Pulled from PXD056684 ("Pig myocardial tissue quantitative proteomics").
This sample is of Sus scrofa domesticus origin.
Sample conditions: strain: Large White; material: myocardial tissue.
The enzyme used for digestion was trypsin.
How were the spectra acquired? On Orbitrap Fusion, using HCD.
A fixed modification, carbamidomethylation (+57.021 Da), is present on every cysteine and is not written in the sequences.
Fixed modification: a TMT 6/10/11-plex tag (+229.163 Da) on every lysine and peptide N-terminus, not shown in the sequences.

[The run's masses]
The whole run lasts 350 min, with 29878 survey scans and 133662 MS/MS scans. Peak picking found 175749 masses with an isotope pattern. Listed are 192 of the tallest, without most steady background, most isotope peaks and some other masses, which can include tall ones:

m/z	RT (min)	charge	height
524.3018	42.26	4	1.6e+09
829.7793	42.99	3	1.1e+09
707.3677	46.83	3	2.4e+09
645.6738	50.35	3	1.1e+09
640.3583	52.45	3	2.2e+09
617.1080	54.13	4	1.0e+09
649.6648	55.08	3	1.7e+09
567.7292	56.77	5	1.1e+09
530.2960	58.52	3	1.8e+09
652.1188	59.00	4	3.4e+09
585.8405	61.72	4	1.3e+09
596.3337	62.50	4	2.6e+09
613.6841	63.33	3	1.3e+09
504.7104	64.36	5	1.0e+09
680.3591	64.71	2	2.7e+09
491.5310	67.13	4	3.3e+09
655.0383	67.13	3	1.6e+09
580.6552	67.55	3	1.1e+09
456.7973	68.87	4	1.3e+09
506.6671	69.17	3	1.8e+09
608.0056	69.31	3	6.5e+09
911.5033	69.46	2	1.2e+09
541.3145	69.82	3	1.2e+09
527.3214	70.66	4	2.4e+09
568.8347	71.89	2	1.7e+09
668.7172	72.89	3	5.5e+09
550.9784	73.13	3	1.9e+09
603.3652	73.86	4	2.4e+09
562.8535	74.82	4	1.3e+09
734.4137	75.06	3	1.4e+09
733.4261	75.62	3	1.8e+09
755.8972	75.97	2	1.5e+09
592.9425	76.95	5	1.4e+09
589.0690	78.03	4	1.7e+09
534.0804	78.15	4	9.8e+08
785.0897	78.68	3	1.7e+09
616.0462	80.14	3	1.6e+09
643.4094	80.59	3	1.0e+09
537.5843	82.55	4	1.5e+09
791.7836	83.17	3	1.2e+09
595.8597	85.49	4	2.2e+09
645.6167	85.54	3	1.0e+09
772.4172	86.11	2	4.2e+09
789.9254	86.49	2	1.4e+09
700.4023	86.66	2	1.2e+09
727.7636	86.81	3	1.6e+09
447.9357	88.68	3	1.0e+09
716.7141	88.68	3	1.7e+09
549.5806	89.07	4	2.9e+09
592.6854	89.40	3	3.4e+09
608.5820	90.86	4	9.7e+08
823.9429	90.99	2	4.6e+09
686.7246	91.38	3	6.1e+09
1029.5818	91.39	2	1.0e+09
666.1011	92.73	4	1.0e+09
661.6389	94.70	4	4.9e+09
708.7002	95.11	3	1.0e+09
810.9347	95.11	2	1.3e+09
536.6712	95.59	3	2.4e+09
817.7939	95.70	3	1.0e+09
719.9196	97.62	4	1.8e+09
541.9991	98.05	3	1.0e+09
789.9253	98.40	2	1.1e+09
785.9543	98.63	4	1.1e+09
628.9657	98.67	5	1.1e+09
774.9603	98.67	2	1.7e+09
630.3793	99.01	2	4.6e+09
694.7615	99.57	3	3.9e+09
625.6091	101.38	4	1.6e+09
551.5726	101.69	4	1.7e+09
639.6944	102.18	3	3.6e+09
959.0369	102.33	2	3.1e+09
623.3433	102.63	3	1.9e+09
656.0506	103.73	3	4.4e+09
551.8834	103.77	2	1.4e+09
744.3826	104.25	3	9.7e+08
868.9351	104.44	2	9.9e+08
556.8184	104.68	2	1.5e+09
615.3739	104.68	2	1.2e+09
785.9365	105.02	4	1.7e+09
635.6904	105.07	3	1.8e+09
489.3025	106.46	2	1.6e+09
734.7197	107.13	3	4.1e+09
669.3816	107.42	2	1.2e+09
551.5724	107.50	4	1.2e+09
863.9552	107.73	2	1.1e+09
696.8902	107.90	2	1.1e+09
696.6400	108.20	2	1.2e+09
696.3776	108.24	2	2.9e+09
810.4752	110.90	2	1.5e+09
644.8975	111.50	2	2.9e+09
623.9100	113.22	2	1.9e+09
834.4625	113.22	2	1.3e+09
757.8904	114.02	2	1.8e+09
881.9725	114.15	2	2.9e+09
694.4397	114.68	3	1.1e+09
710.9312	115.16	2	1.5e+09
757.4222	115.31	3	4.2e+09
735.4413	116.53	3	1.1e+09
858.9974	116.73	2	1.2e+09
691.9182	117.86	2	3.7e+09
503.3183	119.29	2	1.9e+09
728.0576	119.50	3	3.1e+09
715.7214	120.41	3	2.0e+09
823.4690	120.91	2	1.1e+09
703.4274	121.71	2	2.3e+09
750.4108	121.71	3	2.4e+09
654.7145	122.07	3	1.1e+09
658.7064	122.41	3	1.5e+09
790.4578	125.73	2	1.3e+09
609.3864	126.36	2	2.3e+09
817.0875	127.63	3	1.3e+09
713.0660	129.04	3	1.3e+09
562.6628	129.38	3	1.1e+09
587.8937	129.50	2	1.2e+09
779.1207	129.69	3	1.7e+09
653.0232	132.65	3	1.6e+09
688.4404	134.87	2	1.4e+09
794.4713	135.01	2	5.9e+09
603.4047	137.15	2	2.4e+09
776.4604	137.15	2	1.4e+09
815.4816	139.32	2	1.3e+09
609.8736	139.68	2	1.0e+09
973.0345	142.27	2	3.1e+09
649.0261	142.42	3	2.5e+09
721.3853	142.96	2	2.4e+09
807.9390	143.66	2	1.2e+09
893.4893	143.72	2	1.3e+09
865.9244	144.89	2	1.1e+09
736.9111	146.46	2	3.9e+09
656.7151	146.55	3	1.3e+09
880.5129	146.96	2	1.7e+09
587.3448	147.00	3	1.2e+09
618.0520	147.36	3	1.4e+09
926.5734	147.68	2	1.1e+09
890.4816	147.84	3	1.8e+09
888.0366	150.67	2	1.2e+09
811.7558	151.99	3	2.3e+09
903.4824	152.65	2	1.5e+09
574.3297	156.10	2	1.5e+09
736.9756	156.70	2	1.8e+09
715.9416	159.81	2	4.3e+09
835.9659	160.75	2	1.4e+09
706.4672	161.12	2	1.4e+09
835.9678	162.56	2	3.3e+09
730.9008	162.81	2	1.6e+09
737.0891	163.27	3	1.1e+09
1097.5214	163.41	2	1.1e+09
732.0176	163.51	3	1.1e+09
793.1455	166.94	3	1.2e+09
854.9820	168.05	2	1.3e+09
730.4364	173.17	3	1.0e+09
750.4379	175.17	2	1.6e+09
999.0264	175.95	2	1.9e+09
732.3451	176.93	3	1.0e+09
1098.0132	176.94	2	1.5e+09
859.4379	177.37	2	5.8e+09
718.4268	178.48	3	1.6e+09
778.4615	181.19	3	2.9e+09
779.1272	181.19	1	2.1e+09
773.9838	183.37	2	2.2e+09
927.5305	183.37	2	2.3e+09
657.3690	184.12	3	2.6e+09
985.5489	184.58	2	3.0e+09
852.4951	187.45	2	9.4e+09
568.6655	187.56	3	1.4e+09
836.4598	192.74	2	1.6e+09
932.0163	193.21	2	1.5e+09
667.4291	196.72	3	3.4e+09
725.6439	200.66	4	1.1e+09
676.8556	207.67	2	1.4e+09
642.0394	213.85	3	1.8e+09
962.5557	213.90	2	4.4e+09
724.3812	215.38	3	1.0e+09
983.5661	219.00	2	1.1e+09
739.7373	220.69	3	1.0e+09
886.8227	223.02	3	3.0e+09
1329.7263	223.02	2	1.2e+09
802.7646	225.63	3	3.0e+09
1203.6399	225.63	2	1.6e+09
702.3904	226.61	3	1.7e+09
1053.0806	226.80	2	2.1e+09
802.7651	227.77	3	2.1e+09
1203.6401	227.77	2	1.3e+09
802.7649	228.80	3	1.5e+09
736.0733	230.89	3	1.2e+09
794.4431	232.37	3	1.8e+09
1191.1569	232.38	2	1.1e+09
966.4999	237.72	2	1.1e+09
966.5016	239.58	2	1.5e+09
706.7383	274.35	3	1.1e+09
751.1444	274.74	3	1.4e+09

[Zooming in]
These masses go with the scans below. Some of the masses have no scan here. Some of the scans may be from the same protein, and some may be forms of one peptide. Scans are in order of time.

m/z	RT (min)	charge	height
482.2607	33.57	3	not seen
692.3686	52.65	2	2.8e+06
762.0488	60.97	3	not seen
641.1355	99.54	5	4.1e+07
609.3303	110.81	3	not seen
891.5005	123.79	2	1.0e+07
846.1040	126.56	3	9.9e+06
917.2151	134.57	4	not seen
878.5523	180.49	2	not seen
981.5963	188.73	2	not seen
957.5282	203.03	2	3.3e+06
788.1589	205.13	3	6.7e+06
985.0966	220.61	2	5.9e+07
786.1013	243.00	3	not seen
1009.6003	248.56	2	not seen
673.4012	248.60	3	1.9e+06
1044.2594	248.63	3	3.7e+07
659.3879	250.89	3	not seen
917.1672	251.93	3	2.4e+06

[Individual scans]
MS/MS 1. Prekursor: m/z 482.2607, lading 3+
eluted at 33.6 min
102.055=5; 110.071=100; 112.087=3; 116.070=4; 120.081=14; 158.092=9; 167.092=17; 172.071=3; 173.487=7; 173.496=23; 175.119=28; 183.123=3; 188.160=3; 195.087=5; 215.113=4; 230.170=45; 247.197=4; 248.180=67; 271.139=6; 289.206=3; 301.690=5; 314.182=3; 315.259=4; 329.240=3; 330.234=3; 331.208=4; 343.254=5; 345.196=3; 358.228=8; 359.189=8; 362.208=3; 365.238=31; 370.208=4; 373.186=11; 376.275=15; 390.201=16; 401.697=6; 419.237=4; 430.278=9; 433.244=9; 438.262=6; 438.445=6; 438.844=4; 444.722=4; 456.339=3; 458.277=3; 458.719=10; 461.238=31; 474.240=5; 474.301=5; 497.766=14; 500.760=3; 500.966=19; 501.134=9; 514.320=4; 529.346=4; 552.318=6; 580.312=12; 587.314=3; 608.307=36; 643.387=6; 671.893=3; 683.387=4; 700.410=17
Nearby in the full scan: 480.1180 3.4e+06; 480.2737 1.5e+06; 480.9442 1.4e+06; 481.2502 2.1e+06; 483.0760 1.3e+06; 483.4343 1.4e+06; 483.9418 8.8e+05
Possible identities:
  CAFHGNVVVGR (0.99)
From: NADPH:adrenodoxin oxidoreductase, mitochondrial (A0A480WGW2)
Fragment annotation: 110.071 imm(H) | 230.170 tag ion | 608.307 b_3+ | 461.238 b_2+ | 175.119 y_1+ | 167.092 internal HG-CO | 700.410 y_7+ | 390.201 b_1+ | 120.081 imm(F) | 580.312 a_3+ | 373.186 b_4++ | 458.719 b_6++ | 430.278 y_4+ | 433.244 a_2+ | 158.092 y_1-NH3+ | 271.139 internal GNV | 401.697 b_5++ | 643.387 y_6+ | 195.087 internal HG | 419.237 y_8++ | 215.113 y_2-NH3+ | 331.208 y_3+ | 370.208 internal GNVV | 529.346 y_5+ | 683.387 y_7-NH3+ | 112.087 imm(R-NH3) | 314.182 y_3-NH3+ | 172.071 internal GN | 362.208 a_1+

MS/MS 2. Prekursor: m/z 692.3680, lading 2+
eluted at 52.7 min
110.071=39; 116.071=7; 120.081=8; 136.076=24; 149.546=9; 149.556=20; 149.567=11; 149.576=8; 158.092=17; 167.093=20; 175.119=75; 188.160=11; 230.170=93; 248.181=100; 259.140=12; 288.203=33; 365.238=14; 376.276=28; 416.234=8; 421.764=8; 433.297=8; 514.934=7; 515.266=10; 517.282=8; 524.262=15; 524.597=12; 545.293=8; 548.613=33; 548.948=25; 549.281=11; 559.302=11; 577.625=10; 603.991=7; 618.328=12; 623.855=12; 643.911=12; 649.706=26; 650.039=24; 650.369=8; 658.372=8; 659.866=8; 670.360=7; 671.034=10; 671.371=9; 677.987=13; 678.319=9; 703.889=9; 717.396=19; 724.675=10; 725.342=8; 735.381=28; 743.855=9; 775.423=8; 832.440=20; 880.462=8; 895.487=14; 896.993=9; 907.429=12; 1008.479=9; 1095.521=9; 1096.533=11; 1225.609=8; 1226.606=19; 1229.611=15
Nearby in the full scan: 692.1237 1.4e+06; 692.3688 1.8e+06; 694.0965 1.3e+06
Possible identities:
  GTETVYSEIR (0.99)
From: Platelet endothelial cell adhesion molecule (PECAM1, Q95242)
Fragment annotation: 230.170 tag ion | 175.119 y_1+ | 288.203 y_2+ | 136.076 imm(Y) | 717.396 b_5+ | 158.092 y_1-NH3+ | 618.328 b_4+ | 549.281 y_9++ | 1096.533 b_8+ | 880.462 b_6+ | 517.282 b_3+

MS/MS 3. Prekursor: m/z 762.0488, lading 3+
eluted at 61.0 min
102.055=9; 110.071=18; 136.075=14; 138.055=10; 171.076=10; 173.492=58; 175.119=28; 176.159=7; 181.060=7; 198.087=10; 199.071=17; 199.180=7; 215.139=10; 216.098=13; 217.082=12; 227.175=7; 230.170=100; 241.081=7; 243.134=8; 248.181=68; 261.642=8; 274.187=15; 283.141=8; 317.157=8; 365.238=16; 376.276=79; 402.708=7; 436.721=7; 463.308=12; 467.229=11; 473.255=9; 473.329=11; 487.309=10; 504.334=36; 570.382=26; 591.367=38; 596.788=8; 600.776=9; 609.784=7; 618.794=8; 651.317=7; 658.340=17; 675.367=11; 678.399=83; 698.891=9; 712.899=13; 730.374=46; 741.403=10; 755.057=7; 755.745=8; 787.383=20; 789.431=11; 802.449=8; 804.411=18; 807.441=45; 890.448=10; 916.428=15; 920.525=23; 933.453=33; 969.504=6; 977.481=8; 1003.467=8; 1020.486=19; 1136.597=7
Possible identities: no peptide assigned

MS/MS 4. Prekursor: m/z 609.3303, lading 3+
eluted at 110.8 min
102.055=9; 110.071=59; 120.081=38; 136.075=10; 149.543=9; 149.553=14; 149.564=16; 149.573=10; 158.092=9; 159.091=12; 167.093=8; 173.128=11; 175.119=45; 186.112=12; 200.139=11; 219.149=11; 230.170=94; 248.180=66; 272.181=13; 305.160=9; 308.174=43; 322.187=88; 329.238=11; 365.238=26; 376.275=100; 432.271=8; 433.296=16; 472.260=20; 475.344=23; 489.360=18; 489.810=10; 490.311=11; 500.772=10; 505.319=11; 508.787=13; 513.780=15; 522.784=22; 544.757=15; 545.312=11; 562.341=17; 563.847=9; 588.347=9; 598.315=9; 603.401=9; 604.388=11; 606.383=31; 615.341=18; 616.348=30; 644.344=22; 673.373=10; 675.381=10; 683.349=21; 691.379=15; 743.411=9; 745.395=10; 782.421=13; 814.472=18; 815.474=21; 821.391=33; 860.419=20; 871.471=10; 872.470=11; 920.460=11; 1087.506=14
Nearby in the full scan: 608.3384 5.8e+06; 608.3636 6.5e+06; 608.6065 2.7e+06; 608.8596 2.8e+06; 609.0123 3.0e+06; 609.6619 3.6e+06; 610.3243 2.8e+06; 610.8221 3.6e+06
Possible identities:
  RGGDLTNTVFVDFR (0.90)
From: Sodium/calcium exchanger 1 (A0A8D0LW87)
Fragment annotation: 230.170 tag ion | 322.187 y_2+ | 175.119 y_1+ | 308.174 b_4++ | 120.081 imm(F) | 522.784 b_8++ | 683.349 y_5+ | 472.260 b_7++ | 615.341 b_4+ | 513.780 b_8-H2O++ | 782.421 y_6+ | 598.315 b_4-NH3+ | 158.092 y_1-NH3+ | 305.160 y_2-NH3+

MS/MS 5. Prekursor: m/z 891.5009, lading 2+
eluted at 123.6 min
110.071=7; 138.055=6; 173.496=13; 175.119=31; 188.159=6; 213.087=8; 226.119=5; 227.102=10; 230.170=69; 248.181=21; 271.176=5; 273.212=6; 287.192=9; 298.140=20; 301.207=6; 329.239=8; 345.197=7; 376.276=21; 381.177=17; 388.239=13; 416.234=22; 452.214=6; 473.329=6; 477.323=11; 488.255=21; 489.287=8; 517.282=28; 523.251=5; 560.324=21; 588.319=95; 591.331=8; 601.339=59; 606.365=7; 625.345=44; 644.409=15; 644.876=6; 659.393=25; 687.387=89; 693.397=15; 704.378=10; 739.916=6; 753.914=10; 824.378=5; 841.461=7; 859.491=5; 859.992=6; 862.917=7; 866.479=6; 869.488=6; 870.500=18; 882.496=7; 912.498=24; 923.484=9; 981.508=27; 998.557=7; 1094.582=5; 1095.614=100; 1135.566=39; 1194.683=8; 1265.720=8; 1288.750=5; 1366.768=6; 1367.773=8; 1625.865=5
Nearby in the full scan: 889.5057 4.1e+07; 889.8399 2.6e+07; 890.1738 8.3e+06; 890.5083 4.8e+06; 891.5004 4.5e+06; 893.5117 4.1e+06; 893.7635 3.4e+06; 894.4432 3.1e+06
Possible identities:
  GETAVPGAPEALTALR (0.99)
From: Glycerol-3-phosphate phosphatase (A0A4X1VW71)
Fragment annotation: 1095.614 y_11+ | 588.319 b_4+ | 687.387 b_5+ | 230.170 tag ion | 175.119 y_1+ | 517.282 b_3+ | 659.393 a_5+ | 912.498 b_8+ | 416.234 b_2+ | 560.324 a_4+ | 298.140 internal APE | 870.500 y_8+ | 644.409 y_6+ | 388.239 a_2+ | 227.102 internal PE | 287.192 b_1+ | 489.287 a_3+ | 1265.720 y_13+ | 1367.773 y_14+ M+1 | 1194.683 y_12+ | 841.461 b_7+ | 998.557 y_10+ | 882.496 prec-H2O++ | 1366.768 y_14+ | 452.214 internal PGAPE | 271.176 y_2-NH3+ | 523.251 internal PGAPEA | 226.119 internal PGA

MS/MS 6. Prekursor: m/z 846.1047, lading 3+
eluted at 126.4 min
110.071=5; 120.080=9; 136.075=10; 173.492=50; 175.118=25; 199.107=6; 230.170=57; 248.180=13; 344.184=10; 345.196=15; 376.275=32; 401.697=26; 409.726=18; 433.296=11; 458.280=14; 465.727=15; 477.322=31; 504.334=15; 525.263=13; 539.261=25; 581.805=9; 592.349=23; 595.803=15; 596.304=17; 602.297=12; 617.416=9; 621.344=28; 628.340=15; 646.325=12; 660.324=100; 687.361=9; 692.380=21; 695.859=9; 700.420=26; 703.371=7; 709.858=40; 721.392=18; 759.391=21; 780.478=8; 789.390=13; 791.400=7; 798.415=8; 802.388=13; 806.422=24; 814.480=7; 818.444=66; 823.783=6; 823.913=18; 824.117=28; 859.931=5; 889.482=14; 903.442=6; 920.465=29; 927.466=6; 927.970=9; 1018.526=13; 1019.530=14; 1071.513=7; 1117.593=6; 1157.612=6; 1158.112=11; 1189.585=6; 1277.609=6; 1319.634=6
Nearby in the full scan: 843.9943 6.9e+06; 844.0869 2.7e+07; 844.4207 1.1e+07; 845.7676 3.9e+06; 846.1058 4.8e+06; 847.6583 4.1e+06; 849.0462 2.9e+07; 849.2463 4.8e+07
Possible identities:
  REGDDQFLEVVEAPEDTK picked at isotope +1 (0.99)
From: Alpha-1-B glycoprotein (A1BG, A0A8D0P4F3)
Fragment annotation: 660.324 b_9++ | 818.444 y_5+ | 230.170 tag ion | 709.858 b_10++ | 376.275 y_1+ | 477.322 y_2+ | 401.697 b_5++ | 539.261 b_7++ | 592.349 y_3+ | 759.391 b_11++ | 409.726 y_5++ | 823.913 b_12++ | 721.392 y_4+ | 596.304 b_8++ M+1 | 595.803 b_8++ | 465.727 b_6++ | 1019.530 y_7+ M+1 | 889.482 y_6+ | 802.388 b_5+ | 1018.526 y_7+ | 344.184 b_4++ | 687.361 b_4+ | 120.080 imm(F) | 1071.513 b_17-H2O++ | 1117.593 y_8+ | 1319.634 b_9+

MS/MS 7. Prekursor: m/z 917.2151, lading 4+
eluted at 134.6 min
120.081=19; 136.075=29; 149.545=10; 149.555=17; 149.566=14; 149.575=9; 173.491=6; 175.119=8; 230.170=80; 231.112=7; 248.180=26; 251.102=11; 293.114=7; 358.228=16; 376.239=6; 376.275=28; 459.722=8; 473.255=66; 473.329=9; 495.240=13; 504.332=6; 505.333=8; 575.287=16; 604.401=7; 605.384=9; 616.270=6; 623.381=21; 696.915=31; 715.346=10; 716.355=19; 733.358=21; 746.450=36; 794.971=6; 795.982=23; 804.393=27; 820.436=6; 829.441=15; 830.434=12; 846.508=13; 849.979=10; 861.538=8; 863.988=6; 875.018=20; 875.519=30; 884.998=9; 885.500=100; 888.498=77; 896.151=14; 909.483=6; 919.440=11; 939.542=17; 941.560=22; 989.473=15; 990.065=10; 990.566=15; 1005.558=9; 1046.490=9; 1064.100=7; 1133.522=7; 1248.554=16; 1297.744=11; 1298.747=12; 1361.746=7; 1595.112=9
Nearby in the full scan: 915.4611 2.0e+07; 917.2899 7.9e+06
Possible identities:
  TEDGTANAGSDYEFTEGTVVFKPGETQK (0.99)
From: Sodium/calcium exchanger 1 (A0A8D0LW87)
Fragment annotation: 230.170 tag ion | 888.498 y_6+ | 746.450 y_9++ | 696.915 y_8++ | 875.519 y_12++ M+1 | 136.075 imm(Y) | 376.275 y_1+ | 804.393 b_6+ | 795.982 y_10++ | 733.358 b_5+ | 623.381 y_7++ | 875.018 y_12++ | 120.081 imm(F) | 939.542 y_13++ | 1248.554 b_11+ | 575.287 b_3+ | 989.473 b_8+ | 990.566 y_14++ M+1 | 846.508 y_11++ | 990.065 y_14++ | 715.346 b_5-H2O+ | 1046.490 b_9+ | 605.384 y_3+ | 505.333 internal FK | 1133.522 b_10+ | 604.401 internal VFK | 293.114 internal YE | 504.332 y_2+

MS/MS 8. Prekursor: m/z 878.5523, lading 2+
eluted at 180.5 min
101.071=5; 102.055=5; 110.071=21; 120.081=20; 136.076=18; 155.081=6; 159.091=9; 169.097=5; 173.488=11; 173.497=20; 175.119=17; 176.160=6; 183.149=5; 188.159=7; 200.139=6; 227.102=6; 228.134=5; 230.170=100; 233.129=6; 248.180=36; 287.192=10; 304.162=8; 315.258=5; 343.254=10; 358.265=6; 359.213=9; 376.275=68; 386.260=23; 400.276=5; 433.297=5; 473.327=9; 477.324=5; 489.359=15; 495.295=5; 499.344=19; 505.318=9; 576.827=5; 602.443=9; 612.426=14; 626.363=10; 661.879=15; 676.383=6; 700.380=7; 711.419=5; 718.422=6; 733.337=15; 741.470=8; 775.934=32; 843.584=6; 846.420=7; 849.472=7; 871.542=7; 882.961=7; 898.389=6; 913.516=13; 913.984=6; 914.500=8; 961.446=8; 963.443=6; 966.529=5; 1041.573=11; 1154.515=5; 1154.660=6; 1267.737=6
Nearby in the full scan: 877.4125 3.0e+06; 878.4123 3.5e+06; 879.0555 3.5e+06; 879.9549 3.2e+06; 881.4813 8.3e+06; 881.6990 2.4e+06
Possible identities:
  GVIIEGDQLLIK (0.99)
From: Platelet endothelial cell adhesion molecule (PECAM1, Q95242)
Fragment annotation: 230.170 tag ion | 376.275 y_1+ | 386.260 b_2+ | 499.344 b_3+ | 489.359 y_2+ | 612.426 b_4+ | 913.516 b_7+ | 1041.573 b_8+ | 287.192 b_1+ | 602.443 y_3+ | 741.470 b_5+ | 358.265 a_2+ | 843.584 y_5+ | 1267.737 b_10+ | 1154.660 b_9+ | 102.055 imm(E) | 101.071 imm(Q)

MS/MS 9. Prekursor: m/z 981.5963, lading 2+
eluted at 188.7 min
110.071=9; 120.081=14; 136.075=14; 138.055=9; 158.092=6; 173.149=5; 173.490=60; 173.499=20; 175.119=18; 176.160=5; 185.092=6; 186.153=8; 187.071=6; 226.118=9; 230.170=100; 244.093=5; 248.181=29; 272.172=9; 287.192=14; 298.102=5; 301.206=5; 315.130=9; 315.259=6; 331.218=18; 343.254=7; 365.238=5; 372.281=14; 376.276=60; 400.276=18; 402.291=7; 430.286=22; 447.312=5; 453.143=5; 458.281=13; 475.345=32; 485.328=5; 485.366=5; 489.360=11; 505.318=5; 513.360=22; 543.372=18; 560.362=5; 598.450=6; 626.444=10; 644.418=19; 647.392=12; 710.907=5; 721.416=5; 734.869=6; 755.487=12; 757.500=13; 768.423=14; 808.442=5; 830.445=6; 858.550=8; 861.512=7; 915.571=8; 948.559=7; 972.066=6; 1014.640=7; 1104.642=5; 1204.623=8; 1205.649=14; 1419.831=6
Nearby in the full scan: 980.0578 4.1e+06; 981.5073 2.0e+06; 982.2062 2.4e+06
Possible identities:
  TVLTLTGVSTLGDVK (0.99)
From: Glycerol-3-phosphate phosphatase (A0A4X1VW71)
Fragment annotation: 230.170 tag ion | 376.276 y_1+ | 475.345 y_2+ | 430.286 b_2+ | 644.418 b_4+ | 331.218 b_1+ | 543.372 b_3+ | 757.500 b_5+ | 647.392 y_4+ | 915.571 b_7+ | 858.550 b_6+ | 948.559 y_7+ | 402.291 a_2+ | 1014.640 b_8+ | 1419.831 y_12+ | 1104.642 y_9+

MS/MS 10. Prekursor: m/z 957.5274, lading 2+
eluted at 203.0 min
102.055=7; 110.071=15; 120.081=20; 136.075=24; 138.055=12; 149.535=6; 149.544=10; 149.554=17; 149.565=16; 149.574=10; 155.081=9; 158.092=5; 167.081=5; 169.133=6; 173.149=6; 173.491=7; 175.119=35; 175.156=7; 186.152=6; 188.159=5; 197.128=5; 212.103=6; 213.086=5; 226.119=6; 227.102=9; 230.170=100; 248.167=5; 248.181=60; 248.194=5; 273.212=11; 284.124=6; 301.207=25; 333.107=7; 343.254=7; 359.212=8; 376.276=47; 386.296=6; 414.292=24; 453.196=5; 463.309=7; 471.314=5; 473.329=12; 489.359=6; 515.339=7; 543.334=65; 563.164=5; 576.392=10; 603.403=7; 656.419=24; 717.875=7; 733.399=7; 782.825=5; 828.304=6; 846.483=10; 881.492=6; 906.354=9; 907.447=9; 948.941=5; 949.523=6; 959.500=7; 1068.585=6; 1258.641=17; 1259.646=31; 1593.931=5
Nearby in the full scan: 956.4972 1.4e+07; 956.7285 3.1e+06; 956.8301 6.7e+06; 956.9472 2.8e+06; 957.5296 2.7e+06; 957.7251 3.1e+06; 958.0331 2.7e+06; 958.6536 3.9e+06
Possible identities:
  ALEIPGEELPGVFSAR (0.90)
From: NADPH:adrenodoxin oxidoreductase, mitochondrial (A0A480WGW2)
Fragment annotation: 230.170 tag ion | 543.334 b_3+ | 175.119 y_1+ | 301.207 b_1+ | 414.292 b_2+ | 656.419 b_4+ | 120.081 imm(F) | 1258.641 y_12+ | 273.212 a_1+ | 846.483 y_8+ | 515.339 a_3+ | 733.399 y_7+ | 102.055 imm(E) | 386.296 a_2+ | 1068.585 b_8+ | 284.124 internal PGE | 158.092 y_1-NH3+

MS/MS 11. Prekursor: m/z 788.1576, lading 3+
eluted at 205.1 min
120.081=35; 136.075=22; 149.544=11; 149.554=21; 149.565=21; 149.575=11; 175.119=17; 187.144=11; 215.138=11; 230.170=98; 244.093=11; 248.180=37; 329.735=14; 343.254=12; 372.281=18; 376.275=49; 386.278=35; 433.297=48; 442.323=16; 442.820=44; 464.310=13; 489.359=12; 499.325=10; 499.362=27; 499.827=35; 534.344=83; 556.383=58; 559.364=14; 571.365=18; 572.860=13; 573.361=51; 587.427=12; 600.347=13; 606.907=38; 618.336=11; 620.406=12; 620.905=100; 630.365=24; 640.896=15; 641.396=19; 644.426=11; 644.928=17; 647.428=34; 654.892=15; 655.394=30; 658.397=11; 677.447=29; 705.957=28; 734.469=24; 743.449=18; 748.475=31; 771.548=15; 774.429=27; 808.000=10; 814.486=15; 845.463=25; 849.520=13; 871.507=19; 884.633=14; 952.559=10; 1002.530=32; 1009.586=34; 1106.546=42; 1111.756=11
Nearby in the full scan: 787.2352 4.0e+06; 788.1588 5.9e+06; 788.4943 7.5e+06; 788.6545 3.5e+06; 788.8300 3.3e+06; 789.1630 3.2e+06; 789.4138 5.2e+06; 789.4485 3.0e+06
Possible identities:
  KALLLNELGGFTITGK (0.99)
From: Sodium/calcium exchanger 1 (A0A8D0LW87)
Fragment annotation: 620.905 b_7++ | 230.170 tag ion | 534.344 y_3+ | 556.383 b_6++ | 376.275 y_1+ | 433.297 y_2+ | 442.820 b_4++ | 386.278 b_3++ | 120.081 imm(F) | 1009.586 y_8+ | 647.428 y_4+ | 748.475 y_5+ | 677.447 b_8++ | 705.957 b_9++ | 499.362 b_5++ | 734.469 b_10++ | 771.548 b_3+ | 884.633 b_4+ | 329.735 b_2++ | 849.520 b_12-H2O++ | 587.427 b_1+ | 244.093 internal NE | 215.138 internal TI | 1111.756 b_6+ | 187.144 internal TI-CO | 808.000 b_11++ | 952.559 y_7+

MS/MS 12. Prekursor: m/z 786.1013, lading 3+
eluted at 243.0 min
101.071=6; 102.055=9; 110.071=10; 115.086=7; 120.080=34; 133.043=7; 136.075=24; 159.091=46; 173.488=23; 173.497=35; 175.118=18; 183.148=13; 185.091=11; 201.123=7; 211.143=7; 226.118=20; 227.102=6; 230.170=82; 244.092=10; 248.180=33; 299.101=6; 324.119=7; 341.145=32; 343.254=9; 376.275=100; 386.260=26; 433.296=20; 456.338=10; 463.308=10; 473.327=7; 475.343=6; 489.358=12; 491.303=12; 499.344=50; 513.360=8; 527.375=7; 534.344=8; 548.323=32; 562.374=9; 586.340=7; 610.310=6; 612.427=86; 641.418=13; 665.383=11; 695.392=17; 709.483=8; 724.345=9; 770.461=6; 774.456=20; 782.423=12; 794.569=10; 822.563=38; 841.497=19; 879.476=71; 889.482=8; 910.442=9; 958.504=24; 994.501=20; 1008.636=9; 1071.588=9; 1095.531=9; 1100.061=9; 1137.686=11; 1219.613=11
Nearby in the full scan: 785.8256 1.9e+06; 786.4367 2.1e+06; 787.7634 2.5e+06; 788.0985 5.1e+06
Possible identities:
  GVILPIWEPQDPSFGDK (0.99)
From: Sodium/calcium exchanger 1 (A0A8D0LW87)
Fragment annotation: 376.275 y_1+ | 612.427 b_4+ | 230.170 tag ion | 879.476 y_6+ | 499.344 b_3+ | 159.091 imm(W) | 822.563 b_6+ | 120.080 imm(F) | 548.323 y_3+ | 341.145 internal PQD | 386.260 b_2+ | 994.501 y_7+ | 226.118 internal PQ | 695.392 y_4+ | 183.148 internal LP-CO | 782.423 y_5+ | 491.303 y_2+ | 1137.686 b_8+ | 1219.613 y_9+ | 185.091 internal PS | 794.569 a_6+ | 244.092 internal QD | 102.055 imm(E) | 1008.636 b_7+ | 709.483 b_5+ | 211.143 internal LP | 227.102 internal EP | 610.310 y_9++ | 101.071 imm(Q)

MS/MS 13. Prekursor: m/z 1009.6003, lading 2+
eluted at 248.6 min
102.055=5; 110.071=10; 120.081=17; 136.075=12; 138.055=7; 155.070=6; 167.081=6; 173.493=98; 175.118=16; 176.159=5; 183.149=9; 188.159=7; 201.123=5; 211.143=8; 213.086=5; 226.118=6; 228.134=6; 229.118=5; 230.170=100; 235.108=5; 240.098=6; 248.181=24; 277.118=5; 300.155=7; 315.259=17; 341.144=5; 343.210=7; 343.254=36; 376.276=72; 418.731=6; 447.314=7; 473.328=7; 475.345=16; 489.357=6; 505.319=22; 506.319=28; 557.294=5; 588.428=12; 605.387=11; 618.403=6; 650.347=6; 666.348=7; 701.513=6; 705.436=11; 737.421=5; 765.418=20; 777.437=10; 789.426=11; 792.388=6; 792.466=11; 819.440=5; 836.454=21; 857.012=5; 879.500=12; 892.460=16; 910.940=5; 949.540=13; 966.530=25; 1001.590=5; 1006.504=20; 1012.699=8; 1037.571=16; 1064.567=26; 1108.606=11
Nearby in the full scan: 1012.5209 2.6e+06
Possible identities:
  IYVGDDNPLTLIVK (0.99)
From: Integrin alpha-V (ITGAV, A0A0B8S065)
Fragment annotation: 230.170 tag ion | 376.276 y_1+ | 343.254 b_1+ | 506.319 b_2+ | 1006.504 b_7+ | 315.259 a_1+ | 475.345 y_2+ | 892.460 b_6+ | 588.428 y_3+ | 136.075 imm(Y) | 605.387 b_3+ | 777.437 b_5+ | 1012.699 y_7+ | 701.513 y_4+

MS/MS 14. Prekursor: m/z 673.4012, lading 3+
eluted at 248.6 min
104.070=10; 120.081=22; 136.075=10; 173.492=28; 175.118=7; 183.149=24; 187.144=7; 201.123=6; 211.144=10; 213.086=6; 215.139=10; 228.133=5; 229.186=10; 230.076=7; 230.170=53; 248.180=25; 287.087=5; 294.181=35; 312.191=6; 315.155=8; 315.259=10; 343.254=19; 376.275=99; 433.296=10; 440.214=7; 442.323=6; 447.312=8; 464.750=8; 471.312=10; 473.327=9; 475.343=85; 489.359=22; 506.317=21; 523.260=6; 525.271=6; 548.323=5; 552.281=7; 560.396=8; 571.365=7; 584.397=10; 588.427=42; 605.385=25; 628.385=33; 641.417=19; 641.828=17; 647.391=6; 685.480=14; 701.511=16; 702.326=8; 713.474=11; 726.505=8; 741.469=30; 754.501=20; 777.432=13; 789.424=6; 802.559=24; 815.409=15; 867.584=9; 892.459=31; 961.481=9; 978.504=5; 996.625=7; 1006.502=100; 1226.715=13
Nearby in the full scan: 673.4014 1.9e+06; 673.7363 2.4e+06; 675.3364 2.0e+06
The same neutral mass as scan 13, at another charge and at about the same time. The peaks in common include that scan's b_3+, b_5+, b_6+, b_7+, y_1+, y_2+, y_3+ and y_4+.
Possible identities:
  IYVGDDNPLTLIVK (0.99)
From: Integrin alpha-V (ITGAV, A0A0B8S065)
Fragment annotation: 1006.502 b_7+ | 376.275 y_1+ | 475.343 y_2+ | 230.170 tag ion | 588.427 y_3+ | 294.181 internal PLT-H2O | 892.459 b_6+ | 605.385 b_3+ | 802.559 y_5+ | 183.149 internal PL-CO | 506.317 b_2+ | 343.254 b_1+ | 701.511 y_4+ | 777.432 b_5+ | 211.144 internal PL | 215.139 internal LT | 136.075 imm(Y) | 315.259 a_1+ | 187.144 internal LT-CO | 440.214 internal DNPL | 230.076 internal DN | 312.191 internal PLT | 978.504 a_7+

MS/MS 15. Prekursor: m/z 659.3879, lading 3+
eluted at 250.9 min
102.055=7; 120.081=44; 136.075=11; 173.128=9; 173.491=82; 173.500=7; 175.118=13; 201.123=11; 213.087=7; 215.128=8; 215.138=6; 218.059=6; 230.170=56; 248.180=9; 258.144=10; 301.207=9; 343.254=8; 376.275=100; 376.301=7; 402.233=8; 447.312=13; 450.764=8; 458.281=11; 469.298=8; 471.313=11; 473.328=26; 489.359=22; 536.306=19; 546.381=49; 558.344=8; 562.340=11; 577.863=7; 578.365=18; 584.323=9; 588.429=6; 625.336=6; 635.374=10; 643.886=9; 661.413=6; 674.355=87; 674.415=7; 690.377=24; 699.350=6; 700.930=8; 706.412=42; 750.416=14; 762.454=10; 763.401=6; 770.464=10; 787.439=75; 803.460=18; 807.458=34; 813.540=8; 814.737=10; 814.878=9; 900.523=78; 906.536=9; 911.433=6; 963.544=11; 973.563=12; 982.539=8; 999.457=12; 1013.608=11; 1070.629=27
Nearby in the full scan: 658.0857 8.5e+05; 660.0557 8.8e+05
Possible identities:
  LDTDILLGVTCGLK (0.99)
From: Glycerol-3-phosphate phosphatase (A0A4X1VW71)
Fragment annotation: 376.275 y_1+ | 674.355 b_4+ | 900.523 b_6+ | 787.439 b_5+ | 230.170 tag ion | 546.381 y_3+ | 706.412 y_4+ | 807.458 y_5+ | 1070.629 b_8+ | 489.359 y_2+ | 458.281 b_2+ | 963.544 y_7+ | 1013.608 b_7+ | 201.123 internal VT | 258.144 internal GVT | 173.128 internal VT-CO | 906.536 y_6+ | 343.254 b_1+ | 218.059 internal CG

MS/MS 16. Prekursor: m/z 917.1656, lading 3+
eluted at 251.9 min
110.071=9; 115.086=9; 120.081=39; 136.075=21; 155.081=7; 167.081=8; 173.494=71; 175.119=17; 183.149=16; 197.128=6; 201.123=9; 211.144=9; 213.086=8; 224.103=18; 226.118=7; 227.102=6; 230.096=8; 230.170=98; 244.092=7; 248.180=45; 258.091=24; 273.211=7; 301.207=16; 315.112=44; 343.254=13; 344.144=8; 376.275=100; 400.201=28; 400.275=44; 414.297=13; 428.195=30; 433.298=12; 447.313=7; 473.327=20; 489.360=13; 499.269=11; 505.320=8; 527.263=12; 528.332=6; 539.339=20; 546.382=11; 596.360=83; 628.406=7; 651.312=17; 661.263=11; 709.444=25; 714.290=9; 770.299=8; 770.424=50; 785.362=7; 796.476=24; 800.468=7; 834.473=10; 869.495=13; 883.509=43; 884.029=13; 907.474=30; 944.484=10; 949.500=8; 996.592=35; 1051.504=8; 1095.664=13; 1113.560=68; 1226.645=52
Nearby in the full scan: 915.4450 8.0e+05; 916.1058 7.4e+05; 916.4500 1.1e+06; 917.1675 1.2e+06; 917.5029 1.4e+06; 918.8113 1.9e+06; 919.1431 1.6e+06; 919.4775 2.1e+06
Possible identities:
  AVPTGDVEDLPCGLVLSSIGYK picked at isotope +1 (0.99)
From: NADPH:adrenodoxin oxidoreductase, mitochondrial (A0A480WGW2)
Fragment annotation: 376.275 y_1+ | 230.170 tag ion | 596.360 y_3+ | 1113.560 b_9+ | 1226.645 b_10+ | 770.424 b_6+ | 400.275 b_2+ | 315.112 internal PCG | 883.509 y_6+ | 996.592 y_7+ | 428.195 internal LPCG | 709.444 y_4+ | 258.091 internal PC | 796.476 y_5+ | 136.075 imm(Y) | 539.339 y_2+ | 183.149 internal LP-CO | 301.207 b_1+ | 1095.664 y_8+ | 869.495 b_7+ | 527.263 internal PCGLV | 201.123 internal LS | 211.144 internal LP | 344.144 internal DVE | 230.096 internal PC-CO | 273.211 a_1+ | 197.128 internal VP

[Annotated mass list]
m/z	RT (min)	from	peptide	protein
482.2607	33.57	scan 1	CAFHGNVVVGR	NADPH:adrenodoxin oxidoreductase, mitochondrial (A0A480WGW2)
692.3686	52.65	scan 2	GTETVYSEIR	PECAM1
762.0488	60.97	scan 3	no label	-
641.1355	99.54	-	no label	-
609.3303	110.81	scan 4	RGGDLTNTVFVDFR	Sodium/calcium exchanger 1 (A0A8D0LW87)
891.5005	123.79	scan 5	GETAVPGAPEALTALR	Glycerol-3-phosphate phosphatase (A0A4X1VW71)
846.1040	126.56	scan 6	REGDDQFLEVVEAPEDTK picked at isotope +1	A1BG
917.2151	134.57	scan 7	TEDGTANAGSDYEFTEGTVVFKPGETQK	Sodium/calcium exchanger 1 (A0A8D0LW87)
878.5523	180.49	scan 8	GVIIEGDQLLIK	PECAM1
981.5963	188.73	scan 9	TVLTLTGVSTLGDVK	Glycerol-3-phosphate phosphatase (A0A4X1VW71)
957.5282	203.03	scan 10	ALEIPGEELPGVFSAR	NADPH:adrenodoxin oxidoreductase, mitochondrial (A0A480WGW2)
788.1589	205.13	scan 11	KALLLNELGGFTITGK	Sodium/calcium exchanger 1 (A0A8D0LW87)
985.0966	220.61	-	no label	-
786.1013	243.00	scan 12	GVILPIWEPQDPSFGDK	Sodium/calcium exchanger 1 (A0A8D0LW87)
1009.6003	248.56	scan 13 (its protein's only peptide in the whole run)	IYVGDDNPLTLIVK	ITGAV (rests on one peptide)
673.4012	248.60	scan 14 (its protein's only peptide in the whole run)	IYVGDDNPLTLIVK	ITGAV (rests on one peptide)
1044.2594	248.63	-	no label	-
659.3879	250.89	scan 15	LDTDILLGVTCGLK	Glycerol-3-phosphate phosphatase (A0A4X1VW71)
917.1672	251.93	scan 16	AVPTGDVEDLPCGLVLSSIGYK picked at isotope +1	NADPH:adrenodoxin oxidoreductase, mitochondrial (A0A480WGW2)

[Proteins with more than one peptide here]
- Scans 1, 10 and 16: 3 peptides of NADPH:adrenodoxin oxidoreductase, mitochondrial (A0A480WGW2). These scans cover residues 106-116, 141-156 and 344-365 of its 556 residues.
- Scans 2 and 8: 2 peptides of Platelet endothelial cell adhesion molecule (PECAM1, Q95242). These scans cover residues 244-255 and 710-719 of its 740 residues.
- Scans 4, 7, 11 and 12: 4 peptides of Sodium/calcium exchanger 1 (A0A8D0LW87). These scans cover residues 57-73, 431-472 and 637-652 of its 972 residues.
- Scans 5, 9 and 15: 3 peptides of Glycerol-3-phosphate phosphatase (A0A4X1VW71). These scans cover residues 42-57 and 262-290 of its 350 residues.